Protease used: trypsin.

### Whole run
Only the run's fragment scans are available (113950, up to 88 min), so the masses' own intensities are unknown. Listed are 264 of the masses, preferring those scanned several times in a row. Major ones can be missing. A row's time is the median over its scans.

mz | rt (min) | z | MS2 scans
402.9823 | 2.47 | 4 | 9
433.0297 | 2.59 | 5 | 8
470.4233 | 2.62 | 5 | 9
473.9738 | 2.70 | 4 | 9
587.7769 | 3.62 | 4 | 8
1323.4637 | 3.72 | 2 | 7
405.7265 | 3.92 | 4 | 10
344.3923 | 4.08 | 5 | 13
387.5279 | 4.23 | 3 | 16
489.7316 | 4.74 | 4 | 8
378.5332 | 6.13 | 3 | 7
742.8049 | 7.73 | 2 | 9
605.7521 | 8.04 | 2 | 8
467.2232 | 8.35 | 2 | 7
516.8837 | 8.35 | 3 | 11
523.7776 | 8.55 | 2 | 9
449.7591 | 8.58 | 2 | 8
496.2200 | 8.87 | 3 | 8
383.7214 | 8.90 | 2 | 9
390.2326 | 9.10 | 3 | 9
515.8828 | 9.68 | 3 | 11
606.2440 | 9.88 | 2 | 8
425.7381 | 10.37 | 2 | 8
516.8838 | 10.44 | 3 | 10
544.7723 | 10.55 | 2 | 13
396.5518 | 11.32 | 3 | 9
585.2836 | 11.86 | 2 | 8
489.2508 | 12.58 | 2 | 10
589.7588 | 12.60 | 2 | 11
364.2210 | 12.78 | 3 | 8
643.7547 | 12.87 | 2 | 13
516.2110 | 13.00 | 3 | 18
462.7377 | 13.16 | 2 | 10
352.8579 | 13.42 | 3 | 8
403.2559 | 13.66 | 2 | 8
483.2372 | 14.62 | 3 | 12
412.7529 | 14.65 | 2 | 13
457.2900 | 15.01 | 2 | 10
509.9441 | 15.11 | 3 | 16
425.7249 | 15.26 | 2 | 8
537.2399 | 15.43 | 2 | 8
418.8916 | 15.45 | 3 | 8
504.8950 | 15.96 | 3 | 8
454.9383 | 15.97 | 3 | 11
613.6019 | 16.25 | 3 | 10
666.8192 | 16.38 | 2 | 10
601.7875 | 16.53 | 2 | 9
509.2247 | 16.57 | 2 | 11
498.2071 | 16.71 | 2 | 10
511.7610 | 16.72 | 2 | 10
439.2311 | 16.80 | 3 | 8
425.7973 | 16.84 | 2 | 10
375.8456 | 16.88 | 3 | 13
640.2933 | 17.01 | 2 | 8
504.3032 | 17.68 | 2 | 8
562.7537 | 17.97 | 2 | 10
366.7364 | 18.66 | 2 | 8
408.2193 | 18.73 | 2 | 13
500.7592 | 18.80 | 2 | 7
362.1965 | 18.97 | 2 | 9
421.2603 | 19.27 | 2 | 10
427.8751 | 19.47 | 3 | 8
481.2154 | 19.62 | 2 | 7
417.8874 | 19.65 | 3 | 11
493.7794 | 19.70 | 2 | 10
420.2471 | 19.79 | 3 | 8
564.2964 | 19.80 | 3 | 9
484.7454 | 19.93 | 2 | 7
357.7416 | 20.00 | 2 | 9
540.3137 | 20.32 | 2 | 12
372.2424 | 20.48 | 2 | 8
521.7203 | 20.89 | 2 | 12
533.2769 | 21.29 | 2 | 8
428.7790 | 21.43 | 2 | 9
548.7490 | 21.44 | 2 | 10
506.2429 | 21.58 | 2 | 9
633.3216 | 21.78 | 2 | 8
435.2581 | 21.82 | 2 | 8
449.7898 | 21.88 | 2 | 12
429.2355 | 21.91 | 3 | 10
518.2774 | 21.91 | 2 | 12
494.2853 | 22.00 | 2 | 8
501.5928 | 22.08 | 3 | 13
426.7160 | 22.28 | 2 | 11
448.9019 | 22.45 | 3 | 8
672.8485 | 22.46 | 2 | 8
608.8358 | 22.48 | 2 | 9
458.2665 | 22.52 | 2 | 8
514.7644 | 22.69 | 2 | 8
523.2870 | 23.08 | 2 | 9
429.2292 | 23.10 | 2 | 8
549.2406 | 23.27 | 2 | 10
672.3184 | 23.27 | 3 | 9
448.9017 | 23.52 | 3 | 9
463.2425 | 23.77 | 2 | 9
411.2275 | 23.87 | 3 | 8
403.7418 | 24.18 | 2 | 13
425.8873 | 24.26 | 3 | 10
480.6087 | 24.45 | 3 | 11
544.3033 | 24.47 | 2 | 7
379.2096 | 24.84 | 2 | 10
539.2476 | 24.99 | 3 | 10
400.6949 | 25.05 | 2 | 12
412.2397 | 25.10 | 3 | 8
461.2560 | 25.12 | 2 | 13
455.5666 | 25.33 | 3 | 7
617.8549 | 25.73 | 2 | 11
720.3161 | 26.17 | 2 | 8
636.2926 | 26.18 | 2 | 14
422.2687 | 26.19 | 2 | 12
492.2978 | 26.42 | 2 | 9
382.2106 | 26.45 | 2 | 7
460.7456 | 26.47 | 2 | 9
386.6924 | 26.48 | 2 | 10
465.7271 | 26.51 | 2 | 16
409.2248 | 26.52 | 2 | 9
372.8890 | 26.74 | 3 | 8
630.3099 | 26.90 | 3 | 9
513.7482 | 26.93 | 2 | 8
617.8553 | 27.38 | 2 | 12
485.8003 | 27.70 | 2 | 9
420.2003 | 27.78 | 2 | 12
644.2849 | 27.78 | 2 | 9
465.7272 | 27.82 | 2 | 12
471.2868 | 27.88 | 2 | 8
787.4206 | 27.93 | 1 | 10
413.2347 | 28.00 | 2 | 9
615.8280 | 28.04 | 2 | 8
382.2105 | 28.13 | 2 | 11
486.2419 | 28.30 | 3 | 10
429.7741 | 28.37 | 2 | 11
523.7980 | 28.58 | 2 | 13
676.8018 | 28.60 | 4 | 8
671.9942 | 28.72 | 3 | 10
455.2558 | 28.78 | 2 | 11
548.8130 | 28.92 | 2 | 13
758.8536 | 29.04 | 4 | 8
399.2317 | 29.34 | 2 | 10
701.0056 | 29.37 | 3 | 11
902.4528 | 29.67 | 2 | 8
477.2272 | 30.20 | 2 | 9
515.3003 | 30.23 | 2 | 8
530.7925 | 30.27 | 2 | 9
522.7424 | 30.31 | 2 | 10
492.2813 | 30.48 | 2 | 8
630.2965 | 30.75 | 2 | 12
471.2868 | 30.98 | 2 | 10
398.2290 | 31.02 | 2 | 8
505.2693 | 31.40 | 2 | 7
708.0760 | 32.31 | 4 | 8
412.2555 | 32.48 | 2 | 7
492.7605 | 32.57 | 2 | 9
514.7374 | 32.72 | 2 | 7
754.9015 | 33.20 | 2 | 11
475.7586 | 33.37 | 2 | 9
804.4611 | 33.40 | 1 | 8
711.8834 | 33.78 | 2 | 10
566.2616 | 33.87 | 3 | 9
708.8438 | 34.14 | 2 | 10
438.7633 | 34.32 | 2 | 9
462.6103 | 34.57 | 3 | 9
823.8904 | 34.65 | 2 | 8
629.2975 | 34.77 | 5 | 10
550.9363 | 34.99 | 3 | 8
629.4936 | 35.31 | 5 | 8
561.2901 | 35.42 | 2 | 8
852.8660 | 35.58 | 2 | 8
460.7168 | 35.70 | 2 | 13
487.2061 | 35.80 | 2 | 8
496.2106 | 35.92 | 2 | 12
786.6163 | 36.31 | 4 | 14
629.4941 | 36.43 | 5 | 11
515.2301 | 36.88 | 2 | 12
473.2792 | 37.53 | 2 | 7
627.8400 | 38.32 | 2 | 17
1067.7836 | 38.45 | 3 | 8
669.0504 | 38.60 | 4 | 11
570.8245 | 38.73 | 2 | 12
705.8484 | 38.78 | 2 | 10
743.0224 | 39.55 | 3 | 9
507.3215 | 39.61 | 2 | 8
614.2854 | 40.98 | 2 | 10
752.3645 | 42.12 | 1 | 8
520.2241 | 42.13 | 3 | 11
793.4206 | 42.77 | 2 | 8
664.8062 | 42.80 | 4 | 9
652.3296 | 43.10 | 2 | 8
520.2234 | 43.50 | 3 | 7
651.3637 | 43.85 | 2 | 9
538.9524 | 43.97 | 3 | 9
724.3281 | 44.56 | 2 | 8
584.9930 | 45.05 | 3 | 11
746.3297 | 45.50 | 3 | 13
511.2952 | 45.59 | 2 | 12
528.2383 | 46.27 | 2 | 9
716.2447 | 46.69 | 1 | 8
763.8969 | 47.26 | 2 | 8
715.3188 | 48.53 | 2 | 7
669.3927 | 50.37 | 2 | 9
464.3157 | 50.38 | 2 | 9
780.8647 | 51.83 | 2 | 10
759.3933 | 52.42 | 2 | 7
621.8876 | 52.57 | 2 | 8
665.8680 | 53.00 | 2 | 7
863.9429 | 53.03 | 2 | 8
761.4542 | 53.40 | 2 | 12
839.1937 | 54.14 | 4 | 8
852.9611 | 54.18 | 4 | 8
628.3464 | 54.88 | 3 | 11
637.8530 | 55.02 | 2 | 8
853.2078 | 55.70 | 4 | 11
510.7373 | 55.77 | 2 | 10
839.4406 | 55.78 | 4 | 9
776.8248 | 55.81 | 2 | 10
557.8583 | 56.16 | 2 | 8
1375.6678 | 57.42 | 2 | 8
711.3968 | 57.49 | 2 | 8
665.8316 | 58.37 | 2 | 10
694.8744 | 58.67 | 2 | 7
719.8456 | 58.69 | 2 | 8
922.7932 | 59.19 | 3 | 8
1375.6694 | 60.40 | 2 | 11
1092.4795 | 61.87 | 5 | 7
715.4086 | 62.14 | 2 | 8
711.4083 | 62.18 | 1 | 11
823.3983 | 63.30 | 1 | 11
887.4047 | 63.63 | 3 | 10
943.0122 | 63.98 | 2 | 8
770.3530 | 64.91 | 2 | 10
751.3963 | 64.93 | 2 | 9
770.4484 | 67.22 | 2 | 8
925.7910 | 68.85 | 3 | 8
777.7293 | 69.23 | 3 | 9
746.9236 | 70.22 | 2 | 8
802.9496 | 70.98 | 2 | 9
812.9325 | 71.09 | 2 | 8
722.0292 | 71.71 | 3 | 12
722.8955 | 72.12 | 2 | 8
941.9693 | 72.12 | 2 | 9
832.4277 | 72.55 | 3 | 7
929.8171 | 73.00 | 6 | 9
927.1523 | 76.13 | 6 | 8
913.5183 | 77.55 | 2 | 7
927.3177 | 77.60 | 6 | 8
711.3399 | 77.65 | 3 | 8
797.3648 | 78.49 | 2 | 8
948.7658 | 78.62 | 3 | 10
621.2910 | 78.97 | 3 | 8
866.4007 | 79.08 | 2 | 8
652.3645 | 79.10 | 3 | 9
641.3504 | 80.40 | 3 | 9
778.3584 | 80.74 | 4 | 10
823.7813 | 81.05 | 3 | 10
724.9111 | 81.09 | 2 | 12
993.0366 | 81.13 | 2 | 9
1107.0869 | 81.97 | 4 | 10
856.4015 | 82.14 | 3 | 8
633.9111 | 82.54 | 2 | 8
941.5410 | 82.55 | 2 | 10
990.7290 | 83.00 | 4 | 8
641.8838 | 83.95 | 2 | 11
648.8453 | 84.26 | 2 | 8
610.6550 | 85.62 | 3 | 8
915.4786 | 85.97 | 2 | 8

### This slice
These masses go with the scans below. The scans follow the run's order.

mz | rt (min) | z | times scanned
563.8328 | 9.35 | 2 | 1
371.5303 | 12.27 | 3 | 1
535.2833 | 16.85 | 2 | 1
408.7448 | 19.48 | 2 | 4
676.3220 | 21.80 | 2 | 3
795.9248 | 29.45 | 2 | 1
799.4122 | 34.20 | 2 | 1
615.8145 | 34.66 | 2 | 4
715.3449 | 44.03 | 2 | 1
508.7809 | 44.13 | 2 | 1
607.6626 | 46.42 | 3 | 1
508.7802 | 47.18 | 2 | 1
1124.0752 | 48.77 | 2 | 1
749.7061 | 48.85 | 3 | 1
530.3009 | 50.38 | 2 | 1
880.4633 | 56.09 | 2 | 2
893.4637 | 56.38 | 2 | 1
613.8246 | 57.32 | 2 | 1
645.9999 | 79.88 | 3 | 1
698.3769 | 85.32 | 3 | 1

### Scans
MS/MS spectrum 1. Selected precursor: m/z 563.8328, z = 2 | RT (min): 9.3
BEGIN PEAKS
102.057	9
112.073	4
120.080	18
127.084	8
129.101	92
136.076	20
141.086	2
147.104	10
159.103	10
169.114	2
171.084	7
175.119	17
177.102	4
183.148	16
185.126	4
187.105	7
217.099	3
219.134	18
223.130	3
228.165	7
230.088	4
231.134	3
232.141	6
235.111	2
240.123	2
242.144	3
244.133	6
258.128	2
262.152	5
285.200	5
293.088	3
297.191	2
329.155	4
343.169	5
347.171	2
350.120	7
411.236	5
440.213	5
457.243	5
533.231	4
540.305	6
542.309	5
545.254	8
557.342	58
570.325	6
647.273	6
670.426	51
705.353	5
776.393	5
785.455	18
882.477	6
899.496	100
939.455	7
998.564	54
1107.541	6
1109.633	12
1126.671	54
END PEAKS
Candidate sequences:
#1 KVNDLPTAIR | 99%
Labelled peaks:
- 175.119: y1
- 440.213: b4-NH3
- 457.243: b4
- 557.342: y5
- 570.325: b5
- 670.426: y6
- 785.455: y7
- 882.477: y8-NH3
- 899.496: y8
- 998.564: y9

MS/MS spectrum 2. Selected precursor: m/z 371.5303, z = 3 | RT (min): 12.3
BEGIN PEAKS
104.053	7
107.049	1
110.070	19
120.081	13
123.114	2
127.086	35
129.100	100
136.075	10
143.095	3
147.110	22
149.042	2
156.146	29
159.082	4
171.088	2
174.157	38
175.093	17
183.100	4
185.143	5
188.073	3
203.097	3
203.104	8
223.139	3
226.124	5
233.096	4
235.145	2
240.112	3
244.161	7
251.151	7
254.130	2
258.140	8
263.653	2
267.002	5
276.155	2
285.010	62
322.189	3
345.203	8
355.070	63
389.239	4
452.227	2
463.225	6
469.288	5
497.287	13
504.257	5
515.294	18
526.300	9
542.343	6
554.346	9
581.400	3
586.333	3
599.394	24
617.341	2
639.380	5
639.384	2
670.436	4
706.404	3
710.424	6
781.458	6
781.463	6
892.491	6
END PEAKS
Candidate sequences:
#1 AMEAALHLEK | 98%
Labelled peaks:
- 104.053: imm(M)
- 110.070: imm(H)
- 147.110: y1
- 175.093: a2
- 258.140: y2-H2O
- 263.653: y4^2
- 276.155: y2
- 389.239: y3
- 526.300: y4
- 639.384: y5
- 710.424: y6
- 781.458: y7
- 892.491: y8-H2O

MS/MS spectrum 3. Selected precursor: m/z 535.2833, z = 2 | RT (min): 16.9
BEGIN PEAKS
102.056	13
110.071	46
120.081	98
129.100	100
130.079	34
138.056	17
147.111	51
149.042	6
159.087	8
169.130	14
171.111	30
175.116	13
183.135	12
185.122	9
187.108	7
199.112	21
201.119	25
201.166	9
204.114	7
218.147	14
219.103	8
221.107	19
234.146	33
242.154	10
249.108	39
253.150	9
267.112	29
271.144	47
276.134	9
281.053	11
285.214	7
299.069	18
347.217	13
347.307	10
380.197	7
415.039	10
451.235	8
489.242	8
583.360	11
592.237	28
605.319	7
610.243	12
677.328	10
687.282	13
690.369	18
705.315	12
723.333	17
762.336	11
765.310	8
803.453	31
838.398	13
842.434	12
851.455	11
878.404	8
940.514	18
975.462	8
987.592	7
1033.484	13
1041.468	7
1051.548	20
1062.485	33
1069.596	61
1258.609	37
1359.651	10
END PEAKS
Candidate sequences:
#1 EHLDDILSK | 90%
Labelled peaks:
- 102.056: a1
- 110.071: imm(H)
- 147.111: y1
- 234.146: y2
- 267.112: b2
- 380.197: b3
- 592.237: b5-H2O
- 610.243: b5
- 690.369: y6
- 705.315: b6-H2O
- 723.333: b6
- 803.453: y7
- 940.514: y8
Probable second peptide in the scan: FPTPVSHNDDLYAK (3+, m/z 535.26): y7 838.398, y8 975.462, y9 1062.485, y11 1258.609, y12 1359.651

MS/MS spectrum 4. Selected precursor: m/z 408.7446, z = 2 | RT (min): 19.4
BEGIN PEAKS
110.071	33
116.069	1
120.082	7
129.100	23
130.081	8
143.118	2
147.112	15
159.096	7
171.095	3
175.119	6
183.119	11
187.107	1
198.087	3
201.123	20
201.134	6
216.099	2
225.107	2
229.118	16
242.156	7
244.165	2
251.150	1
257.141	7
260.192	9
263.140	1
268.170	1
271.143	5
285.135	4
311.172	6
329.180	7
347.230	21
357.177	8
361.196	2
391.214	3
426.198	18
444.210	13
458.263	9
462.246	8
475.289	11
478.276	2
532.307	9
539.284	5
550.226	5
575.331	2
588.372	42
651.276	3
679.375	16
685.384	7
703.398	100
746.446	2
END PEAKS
Candidate sequences:
#1 IDLQSIK | 98%
Labelled peaks:
- 147.112: y1
- 198.087: int QS-H2O
- 201.123: a2
- 216.099: int QS
- 229.118: b2
- 311.172: int LQS-H2O
- 329.180: int LQS
- 347.230: y3
- 357.177: int DLQ
- 444.210: int DLQS
- 458.263: y4-NH3
- 475.289: y4
- 539.284: b5-H2O
- 588.372: y5
- 685.384: y6-H2O
- 703.398: y6

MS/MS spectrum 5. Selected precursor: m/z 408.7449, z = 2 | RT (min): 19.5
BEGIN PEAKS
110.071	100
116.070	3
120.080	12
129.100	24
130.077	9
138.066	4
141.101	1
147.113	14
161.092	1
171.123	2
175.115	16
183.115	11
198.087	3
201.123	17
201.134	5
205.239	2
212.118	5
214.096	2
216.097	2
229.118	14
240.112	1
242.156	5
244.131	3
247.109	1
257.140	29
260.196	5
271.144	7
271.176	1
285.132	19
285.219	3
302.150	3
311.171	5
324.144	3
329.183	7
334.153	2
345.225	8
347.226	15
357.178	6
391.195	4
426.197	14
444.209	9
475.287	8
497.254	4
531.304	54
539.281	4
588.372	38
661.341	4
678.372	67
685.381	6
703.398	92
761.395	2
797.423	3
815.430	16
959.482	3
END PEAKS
Same precursor as scan 4 and at about the same time. Recurring here: scan 4's b2, y1, y3, y4, y5 and y6.
Candidate sequences:
#1 IDLQSIK | 98%
Labelled peaks:
- 129.100: y1-H2O
- 147.113: y1
- 201.123: a2
- 229.118: b2
- 260.196: y2
- 311.171: int LQS-H2O
- 329.183: int LQS
- 347.226: y3
- 357.178: int DLQ
- 444.209: int DLQS
- 475.287: y4
- 539.281: b5-H2O
- 588.372: y5
- 685.381: y6-H2O
- 703.398: y6

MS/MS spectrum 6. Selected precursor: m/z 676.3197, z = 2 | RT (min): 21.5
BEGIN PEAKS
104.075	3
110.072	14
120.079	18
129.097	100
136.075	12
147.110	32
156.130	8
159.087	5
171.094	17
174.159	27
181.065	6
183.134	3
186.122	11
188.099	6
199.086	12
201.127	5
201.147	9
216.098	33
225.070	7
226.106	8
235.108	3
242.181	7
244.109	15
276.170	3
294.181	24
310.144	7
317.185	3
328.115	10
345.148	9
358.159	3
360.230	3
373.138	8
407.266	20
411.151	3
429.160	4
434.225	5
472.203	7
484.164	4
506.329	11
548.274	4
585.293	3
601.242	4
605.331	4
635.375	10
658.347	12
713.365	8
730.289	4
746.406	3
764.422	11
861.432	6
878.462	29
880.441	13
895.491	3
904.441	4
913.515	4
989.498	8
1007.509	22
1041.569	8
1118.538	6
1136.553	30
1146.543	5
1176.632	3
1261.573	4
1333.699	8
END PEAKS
Candidate sequences:
#1 TNEENEEVLFK | 99%
Labelled peaks:
- 120.079: imm(F)
- 147.110: y1
- 216.098: b2
- 276.170: y2-H2O
- 294.181: y2
- 328.115: b3-NH3
- 358.159: int EEV
- 360.230: int VLF
- 373.138: int NEE
- 407.266: y3
- 472.203: int NEEV
- 506.329: y4
- 635.375: y5
- 746.406: y6-H2O
- 764.422: y6
- 861.432: y7-NH3
- 878.462: y7
- 989.498: y8-H2O
- 1007.509: y8
- 1118.538: y9-H2O
- 1136.553: y9

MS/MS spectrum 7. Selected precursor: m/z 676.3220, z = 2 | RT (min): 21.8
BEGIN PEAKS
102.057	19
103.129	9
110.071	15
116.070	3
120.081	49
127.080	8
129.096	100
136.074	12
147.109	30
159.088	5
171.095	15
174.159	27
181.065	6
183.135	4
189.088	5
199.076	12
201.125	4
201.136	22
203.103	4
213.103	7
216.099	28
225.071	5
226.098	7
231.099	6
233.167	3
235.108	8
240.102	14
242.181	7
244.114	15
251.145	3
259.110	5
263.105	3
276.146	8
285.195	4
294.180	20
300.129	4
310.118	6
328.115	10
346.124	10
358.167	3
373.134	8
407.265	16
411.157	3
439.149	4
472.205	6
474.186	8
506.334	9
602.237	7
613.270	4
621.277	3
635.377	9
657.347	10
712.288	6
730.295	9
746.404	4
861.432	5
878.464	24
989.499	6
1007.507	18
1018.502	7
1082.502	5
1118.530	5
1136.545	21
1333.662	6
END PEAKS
Same precursor as scan 6 and at about the same time. Shared peaks include that scan's b2, y2, y3, y4, y5, y7, y8 and y9.
Candidate sequences:
#1 TNEENEEVLFK | 99%
Labelled peaks:
- 120.081: imm(F)
- 216.099: b2
- 294.180: y2
- 328.115: b3-NH3
- 373.134: int NEE
- 407.265: y3
- 472.205: int NEEV
- 474.186: b4
- 506.334: y4
- 635.377: y5
- 746.404: y6-H2O
- 861.432: y7-NH3
- 878.464: y7
- 989.499: y8-H2O
- 1007.507: y8
- 1118.530: y9-H2O
- 1136.545: y9

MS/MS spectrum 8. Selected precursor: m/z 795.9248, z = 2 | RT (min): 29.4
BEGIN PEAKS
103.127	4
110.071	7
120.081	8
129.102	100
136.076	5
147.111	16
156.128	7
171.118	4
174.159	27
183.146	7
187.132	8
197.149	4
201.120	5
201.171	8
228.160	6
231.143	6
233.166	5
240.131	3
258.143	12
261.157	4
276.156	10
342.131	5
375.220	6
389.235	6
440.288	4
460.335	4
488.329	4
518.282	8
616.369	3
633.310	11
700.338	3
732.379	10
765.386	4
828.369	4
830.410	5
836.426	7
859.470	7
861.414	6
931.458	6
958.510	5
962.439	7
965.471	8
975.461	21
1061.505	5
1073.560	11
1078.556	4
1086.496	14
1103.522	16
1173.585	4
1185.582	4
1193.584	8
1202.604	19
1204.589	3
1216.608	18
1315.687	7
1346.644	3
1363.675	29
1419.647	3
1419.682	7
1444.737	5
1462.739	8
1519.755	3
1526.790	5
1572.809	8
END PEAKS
Candidate sequences:
#1 KVFLQNEVDEIEK | 99%
Labelled peaks:
- 120.081: imm(F)
- 129.102: y1-H2O
- 147.111: y1
- 258.143: y2-H2O
- 276.156: y2
- 389.235: y3
- 488.329: b4
- 518.282: y4
- 633.310: y5
- 732.379: y6
- 859.470: b7
- 861.414: y7
- 975.461: y8
- 1073.560: b9
- 1086.496: y9-NH3
- 1103.522: y9
- 1185.582: b10-NH3
- 1202.604: b10
- 1216.608: y10
- 1315.687: b11
- 1346.644: y11-NH3
- 1363.675: y11
- 1444.737: b12
- 1462.739: y12

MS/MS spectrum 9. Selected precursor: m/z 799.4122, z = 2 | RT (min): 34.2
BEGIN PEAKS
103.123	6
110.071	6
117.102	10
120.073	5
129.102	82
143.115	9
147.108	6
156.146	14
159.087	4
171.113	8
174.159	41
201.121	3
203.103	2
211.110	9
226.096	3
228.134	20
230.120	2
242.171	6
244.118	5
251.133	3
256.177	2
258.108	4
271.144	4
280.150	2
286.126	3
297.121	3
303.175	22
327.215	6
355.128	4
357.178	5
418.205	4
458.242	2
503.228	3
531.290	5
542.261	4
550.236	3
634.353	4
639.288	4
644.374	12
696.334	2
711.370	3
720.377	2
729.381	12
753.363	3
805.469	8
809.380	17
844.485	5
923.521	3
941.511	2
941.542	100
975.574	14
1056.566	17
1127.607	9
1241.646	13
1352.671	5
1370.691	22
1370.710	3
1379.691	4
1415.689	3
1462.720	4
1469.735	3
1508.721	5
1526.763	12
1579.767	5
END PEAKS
Candidate sequences:
#1 VQENADPSILLDQR | 99%
Labelled peaks:
- 211.110: b2-NH3
- 228.134: b2
- 258.108: int QE
- 303.175: y2
- 357.178: b3
- 418.205: y3
- 531.290: y4
- 542.261: b5
- 644.374: y5
- 844.485: y7
- 923.521: y8-H2O
- 941.542: y8
- 1056.566: y9
- 1127.607: y10
- 1241.646: y11
- 1352.671: y12-H2O
- 1370.691: y12

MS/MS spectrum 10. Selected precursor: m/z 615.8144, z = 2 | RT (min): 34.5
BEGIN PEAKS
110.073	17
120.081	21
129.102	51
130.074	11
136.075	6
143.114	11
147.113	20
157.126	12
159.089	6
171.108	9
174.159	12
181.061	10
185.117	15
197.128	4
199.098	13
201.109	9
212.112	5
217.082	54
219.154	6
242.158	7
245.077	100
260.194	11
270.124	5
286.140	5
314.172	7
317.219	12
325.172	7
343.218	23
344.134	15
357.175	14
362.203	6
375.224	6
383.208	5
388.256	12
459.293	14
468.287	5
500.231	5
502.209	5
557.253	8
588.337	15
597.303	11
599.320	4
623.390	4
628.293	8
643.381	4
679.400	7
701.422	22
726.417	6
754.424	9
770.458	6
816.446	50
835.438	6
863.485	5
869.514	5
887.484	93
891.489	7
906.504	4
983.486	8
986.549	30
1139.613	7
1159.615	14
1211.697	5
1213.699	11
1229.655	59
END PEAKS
Candidate sequences:
#1 DEVADLEAAGIK | 99%
Labelled peaks:
- 129.102: y1-H2O
- 147.113: y1
- 217.082: a2
- 245.077: b2
- 260.194: y2
- 286.140: int VAD
- 314.172: int LEA
- 317.219: y3
- 388.256: y4
- 459.293: y5
- 588.337: y6
- 701.422: y7
- 816.446: y8
- 887.484: y9
- 986.549: y10

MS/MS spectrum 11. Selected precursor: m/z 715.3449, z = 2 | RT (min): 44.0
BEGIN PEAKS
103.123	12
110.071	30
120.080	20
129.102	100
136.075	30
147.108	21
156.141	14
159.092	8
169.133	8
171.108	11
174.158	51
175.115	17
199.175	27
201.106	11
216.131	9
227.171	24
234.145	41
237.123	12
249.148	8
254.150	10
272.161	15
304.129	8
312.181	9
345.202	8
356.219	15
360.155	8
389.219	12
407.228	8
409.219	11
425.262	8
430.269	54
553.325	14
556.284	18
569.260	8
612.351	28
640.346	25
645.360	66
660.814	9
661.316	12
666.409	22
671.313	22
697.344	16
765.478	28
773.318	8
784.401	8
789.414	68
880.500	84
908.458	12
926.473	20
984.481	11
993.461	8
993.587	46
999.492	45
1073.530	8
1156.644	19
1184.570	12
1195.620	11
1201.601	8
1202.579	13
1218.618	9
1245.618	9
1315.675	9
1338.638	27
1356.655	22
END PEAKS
Candidate sequences:
#1 ADTREALDFFSR via the M+2 peak | 30%
#2 ADTREAIDFFSR via the M+2 peak | 30%
Labelled peaks, assuming the first:
- 120.080: imm(F)
- 409.219: y3
- 556.284: y4
- 671.313: y5
- 784.401: y6
- 984.481: y8
- 1338.638: y11-H2O
- 1356.655: y11

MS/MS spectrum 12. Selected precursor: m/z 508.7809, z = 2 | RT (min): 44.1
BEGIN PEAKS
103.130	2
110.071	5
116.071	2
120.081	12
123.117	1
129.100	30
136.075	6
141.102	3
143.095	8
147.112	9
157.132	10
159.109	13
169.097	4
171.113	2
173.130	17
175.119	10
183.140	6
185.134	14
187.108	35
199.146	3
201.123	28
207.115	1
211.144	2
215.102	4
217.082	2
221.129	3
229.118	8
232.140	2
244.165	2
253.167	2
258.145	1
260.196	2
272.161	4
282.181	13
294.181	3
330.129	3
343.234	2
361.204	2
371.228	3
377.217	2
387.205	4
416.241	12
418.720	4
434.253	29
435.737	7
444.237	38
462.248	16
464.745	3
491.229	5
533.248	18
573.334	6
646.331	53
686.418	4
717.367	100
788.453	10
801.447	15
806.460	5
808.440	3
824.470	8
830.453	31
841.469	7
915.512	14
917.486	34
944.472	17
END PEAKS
Candidate sequences:
#1 VSIAIN[-17.0265]GFGR | 70%
Labelled peaks:
- 120.081: imm(F)
- 169.097: b2-H2O
- 173.130: int SI-CO
- 175.119: y1
- 187.108: b2
- 201.123: int SI
- 232.140: y2
- 272.161: int SIA
- 282.181: b3-H2O
- 343.234: a4
- 371.228: b4
- 533.248: y5
- 646.331: y6
- 717.367: y7
- 830.453: y8
- 917.486: y9

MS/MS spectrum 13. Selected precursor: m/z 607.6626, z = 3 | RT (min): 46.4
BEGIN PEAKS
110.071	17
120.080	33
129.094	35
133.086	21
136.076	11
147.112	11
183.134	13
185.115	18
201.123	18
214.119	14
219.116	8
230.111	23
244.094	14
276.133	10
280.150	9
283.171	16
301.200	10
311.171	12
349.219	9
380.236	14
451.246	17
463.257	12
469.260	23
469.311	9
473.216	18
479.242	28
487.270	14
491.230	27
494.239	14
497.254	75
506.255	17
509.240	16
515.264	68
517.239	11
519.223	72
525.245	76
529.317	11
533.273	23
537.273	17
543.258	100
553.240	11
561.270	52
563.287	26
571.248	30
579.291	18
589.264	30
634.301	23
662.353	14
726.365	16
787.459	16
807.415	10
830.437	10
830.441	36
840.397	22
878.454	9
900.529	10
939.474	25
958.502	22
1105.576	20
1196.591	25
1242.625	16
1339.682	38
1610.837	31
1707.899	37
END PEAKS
Candidate sequences:
#1 IPSLAPHFGAPAVGPFDK | 99%
Labelled peaks:
- 110.071: imm(H)
- 120.080: imm(F)
- 147.112: y1
- 276.133: int FGA
- 451.246: y9^2
- 487.270: b10-H2O^2
- 506.255: y4
- 563.287: y5
- 662.353: y6
- 830.441: y8
- 958.502: y10
- 1105.576: y11
- 1242.625: y12
- 1339.682: y13
- 1610.837: y16
- 1707.899: y17

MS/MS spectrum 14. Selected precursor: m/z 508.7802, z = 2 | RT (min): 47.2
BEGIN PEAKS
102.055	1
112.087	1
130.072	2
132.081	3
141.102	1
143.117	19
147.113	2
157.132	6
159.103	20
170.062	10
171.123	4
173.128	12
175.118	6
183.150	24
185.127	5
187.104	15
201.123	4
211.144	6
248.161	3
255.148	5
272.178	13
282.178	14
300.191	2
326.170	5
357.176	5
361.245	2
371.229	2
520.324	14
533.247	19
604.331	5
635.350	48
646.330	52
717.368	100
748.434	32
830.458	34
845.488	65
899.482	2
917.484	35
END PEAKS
Candidate sequences:
#1 VSIAIN[-17.0265]GFGR | 70%
Labelled peaks:
- 112.087: imm(R-NH3)
- 157.132: int IA-CO
- 173.128: int SI-CO
- 175.118: y1
- 185.127: int IA
- 201.123: int SI
- 282.178: b3-H2O
- 300.191: b3
- 371.229: b4
- 533.247: y5
- 646.330: y6
- 717.368: y7
- 830.458: y8
- 917.484: y9

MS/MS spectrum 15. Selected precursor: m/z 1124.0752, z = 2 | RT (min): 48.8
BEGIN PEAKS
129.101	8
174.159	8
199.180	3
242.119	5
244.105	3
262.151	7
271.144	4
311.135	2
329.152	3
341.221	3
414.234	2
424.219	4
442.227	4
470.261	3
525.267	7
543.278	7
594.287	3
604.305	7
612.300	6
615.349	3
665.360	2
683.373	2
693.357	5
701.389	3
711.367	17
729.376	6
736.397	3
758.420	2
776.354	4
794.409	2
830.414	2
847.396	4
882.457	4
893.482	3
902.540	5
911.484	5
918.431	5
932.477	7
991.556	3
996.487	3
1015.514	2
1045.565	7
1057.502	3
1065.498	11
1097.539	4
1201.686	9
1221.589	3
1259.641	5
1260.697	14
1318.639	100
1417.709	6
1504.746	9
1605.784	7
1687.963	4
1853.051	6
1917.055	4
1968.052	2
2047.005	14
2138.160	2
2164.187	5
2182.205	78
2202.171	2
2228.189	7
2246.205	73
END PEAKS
Candidate sequences:
#1 TVPGSSLTSVPGVFAAGDVQDSR | 90%
Labelled peaks:
- 262.151: y2
- 414.234: a5
- 424.219: b5-H2O
- 442.227: b5
- 543.278: int PGSSLT
- 604.305: y5
- 776.354: y7
- 847.396: y8
- 911.484: b10-H2O
- 918.431: y9
- 1065.498: y10
- 1221.589: y12
- 1318.639: y13
- 1417.709: y14
- 1504.746: y15
- 1605.784: y16
- 2047.005: y21

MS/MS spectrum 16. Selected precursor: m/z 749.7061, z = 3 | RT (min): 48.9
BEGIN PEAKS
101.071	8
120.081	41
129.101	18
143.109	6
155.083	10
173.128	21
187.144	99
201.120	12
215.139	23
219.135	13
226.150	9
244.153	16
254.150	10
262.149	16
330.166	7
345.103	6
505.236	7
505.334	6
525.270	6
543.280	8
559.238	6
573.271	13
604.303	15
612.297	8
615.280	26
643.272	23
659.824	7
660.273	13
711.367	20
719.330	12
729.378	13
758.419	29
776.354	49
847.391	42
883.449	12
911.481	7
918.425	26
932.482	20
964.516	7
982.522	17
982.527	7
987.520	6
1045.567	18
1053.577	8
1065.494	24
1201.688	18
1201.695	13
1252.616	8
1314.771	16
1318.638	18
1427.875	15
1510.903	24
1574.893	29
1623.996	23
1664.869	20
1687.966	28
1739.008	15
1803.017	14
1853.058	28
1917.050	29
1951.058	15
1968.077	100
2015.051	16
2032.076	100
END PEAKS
The same neutral mass as scan 15, at another charge and at about the same time. The peaks in common include scan 15's y2, y5, y7, y8, y9, y10 and y13.
Candidate sequences:
#1 TVPGSSLTSVPGVFAAGDVQDSR | 90%
Labelled peaks:
- 101.071: imm(Q)
- 120.081: imm(F)
- 173.128: a2
- 201.120: b2
- 254.150: int VPG
- 262.149: y2
- 505.236: y4
- 543.280: int PGSSLT
- 604.303: y5
- 659.824: y13^2
- 719.330: y6
- 776.354: y7
- 847.391: y8
- 911.481: b10-H2O
- 918.425: y9
- 1065.494: y10
- 1318.638: y13

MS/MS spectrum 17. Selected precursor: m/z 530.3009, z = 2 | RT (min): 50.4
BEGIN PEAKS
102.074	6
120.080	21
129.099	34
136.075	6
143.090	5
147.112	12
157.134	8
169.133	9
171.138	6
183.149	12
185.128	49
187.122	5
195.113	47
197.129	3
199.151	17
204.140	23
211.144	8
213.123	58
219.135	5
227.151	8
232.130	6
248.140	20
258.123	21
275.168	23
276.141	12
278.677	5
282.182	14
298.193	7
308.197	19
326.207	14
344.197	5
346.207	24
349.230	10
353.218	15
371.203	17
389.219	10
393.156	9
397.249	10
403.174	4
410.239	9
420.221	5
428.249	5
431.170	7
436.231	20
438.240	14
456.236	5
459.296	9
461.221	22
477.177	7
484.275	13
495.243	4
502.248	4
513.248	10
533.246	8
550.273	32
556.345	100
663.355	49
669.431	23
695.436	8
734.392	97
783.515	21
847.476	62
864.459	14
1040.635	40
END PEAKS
Candidate sequences:
#1 [+26.0157]-VSIAINGFGR | 85%
Labelled peaks:
- 120.080: imm(F)
- 185.128: a2
- 195.113: b2-H2O
- 213.123: b2
- 308.197: b3-H2O
- 326.207: b3
- 397.249: b4
- 436.231: y4
- 533.246: y5-NH3
- 550.273: y5
- 663.355: y6
- 734.392: y7
- 847.476: y8

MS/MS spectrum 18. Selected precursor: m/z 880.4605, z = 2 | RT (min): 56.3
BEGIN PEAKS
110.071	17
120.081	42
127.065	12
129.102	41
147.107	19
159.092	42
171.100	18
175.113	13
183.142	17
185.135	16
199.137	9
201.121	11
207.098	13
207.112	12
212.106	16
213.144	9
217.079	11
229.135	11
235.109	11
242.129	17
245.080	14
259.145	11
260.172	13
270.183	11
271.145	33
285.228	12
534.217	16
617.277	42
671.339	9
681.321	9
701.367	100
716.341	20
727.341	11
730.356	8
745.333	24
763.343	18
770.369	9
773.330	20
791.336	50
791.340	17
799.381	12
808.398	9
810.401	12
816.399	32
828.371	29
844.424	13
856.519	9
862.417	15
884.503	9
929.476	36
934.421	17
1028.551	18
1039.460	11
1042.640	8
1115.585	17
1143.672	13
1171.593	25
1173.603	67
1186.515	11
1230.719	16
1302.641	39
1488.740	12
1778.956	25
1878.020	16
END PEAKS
Candidate sequences:
#1 FSMYSTSVNNAILALK via the M+1 peak | 70%
Labelled peaks:
- 120.081: imm(F)
- 129.102: y1-H2O
- 207.112: a2
- 235.109: b2
- 856.519: y8
- 1042.640: y10
- 1143.672: y11
- 1230.719: y12

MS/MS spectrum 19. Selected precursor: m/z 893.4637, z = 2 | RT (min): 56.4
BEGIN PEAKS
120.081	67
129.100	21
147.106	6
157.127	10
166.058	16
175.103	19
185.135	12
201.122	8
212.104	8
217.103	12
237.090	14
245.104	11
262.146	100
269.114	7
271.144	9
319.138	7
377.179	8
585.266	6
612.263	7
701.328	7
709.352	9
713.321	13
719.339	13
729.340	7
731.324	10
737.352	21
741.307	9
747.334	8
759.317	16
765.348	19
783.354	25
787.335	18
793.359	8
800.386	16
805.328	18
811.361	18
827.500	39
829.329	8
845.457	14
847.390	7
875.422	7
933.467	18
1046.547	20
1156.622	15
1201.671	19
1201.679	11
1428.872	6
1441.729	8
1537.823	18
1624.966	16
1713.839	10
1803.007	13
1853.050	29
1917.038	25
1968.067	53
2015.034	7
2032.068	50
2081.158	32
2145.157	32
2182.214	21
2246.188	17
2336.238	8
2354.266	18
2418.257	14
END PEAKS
Candidate sequences: not identified

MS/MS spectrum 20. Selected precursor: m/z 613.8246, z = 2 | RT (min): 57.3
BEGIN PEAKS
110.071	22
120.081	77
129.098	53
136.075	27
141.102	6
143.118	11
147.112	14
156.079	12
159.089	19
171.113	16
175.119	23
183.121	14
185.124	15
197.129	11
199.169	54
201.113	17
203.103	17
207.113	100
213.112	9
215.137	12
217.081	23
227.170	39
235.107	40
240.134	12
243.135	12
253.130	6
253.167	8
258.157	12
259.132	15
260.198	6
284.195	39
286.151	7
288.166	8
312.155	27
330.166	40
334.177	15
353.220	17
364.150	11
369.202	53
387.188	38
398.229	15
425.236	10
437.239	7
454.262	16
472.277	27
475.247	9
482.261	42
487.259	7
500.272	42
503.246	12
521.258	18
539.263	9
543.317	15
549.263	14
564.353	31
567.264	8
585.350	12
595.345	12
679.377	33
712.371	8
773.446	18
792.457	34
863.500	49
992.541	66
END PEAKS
Candidate sequences:
#1 SFEAIDYLIR | 99%
Labelled peaks:
- 120.081: imm(F)
- 136.075: imm(Y)
- 175.119: y1
- 207.113: a2
- 235.107: b2
- 364.150: b3
- 564.353: y4
- 679.377: y5
- 792.457: y6
- 863.500: y7
- 992.541: y8

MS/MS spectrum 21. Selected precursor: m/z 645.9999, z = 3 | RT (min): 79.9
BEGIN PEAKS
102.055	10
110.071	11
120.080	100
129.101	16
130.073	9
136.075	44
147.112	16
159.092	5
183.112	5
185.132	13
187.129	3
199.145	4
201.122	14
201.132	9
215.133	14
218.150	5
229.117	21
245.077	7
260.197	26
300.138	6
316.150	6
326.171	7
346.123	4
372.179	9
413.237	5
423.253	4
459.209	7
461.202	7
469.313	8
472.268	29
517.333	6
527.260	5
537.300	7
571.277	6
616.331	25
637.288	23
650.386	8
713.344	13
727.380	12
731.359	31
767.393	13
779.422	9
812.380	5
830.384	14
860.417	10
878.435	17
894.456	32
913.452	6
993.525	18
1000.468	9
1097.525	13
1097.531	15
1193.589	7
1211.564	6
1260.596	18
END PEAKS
Candidate sequences:
#1 IEELTDEIVDELNYLK | 99%
Labelled peaks:
- 102.055: imm(E)
- 129.101: y1-H2O
- 136.075: imm(Y)
- 147.112: y1
- 260.197: y2
- 346.123: int TDE
- 372.179: b3
- 423.253: y3
- 459.209: int ELTD
- 537.300: y4
- 650.386: y5
- 779.422: y6
- 812.380: b7-H2O
- 830.384: b7
- 894.456: y7
- 993.525: y8

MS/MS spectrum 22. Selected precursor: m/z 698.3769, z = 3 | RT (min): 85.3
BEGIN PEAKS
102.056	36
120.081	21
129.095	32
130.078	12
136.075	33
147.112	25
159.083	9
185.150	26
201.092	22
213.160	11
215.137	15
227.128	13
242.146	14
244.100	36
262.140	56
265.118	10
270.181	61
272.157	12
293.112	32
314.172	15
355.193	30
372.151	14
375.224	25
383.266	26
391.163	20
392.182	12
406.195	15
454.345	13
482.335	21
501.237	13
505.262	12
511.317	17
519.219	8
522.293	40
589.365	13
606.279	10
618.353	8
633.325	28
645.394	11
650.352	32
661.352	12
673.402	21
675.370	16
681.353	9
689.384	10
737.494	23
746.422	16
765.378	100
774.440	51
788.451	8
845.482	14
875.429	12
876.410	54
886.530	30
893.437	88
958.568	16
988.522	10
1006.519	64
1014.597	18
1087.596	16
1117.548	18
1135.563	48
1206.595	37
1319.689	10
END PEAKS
Candidate sequences:
#1 LGVLVYELAELQDQFIDK | 99%
Labelled peaks:
- 102.056: imm(E)
- 120.081: imm(F)
- 136.075: imm(Y)
- 147.112: y1
- 213.160: int VL
- 262.140: y2
- 265.118: int YE-CO
- 270.181: b3
- 293.112: int YE
- 314.172: int ELA
- 372.151: int QDQ
- 375.224: y3
- 383.266: b4
- 391.163: int DQF
- 392.182: int VYE
- 406.195: int YEL
- 482.335: b5
- 505.262: y4-NH3
- 519.219: int QDQF
- 522.293: y4
- 633.325: y5-NH3
- 645.394: b6
- 650.352: y5
- 765.378: y6
- 774.440: b7
- 875.429: y7-H2O
- 876.410: y7-NH3
- 893.437: y7
- 958.568: b9
- 1006.519: y8
- 1087.596: b10
- 1117.548: y9-H2O
- 1135.563: y9
- 1206.595: y10
- 1319.689: y11

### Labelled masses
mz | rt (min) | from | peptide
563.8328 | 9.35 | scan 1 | KVNDLPTAIR
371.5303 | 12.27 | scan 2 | AMEAALHLEK
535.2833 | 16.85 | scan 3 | EHLDDILSK
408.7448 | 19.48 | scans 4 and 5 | IDLQSIK
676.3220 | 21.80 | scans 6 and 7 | TNEENEEVLFK
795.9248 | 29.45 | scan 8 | KVFLQNEVDEIEK
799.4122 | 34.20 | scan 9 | VQENADPSILLDQR
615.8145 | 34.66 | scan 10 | DEVADLEAAGIK
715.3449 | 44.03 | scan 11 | ADTREALDFFSR via the M+2 peak (only a guess)
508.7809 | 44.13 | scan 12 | VSIAIN[-17.0265]GFGR (uncertain)
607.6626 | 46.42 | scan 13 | IPSLAPHFGAPAVGPFDK
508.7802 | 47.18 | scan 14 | VSIAIN[-17.0265]GFGR (uncertain)
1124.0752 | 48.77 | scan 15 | TVPGSSLTSVPGVFAAGDVQDSR
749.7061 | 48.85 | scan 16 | TVPGSSLTSVPGVFAAGDVQDSR
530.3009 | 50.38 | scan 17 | [+26.0157]-VSIAINGFGR
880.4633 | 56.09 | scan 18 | FSMYSTSVNNAILALK via the M+1 peak (uncertain)
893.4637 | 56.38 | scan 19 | no label
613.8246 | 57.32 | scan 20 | SFEAIDYLIR
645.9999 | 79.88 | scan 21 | IEELTDEIVDELNYLK
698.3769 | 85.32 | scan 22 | LGVLVYELAELQDQFIDK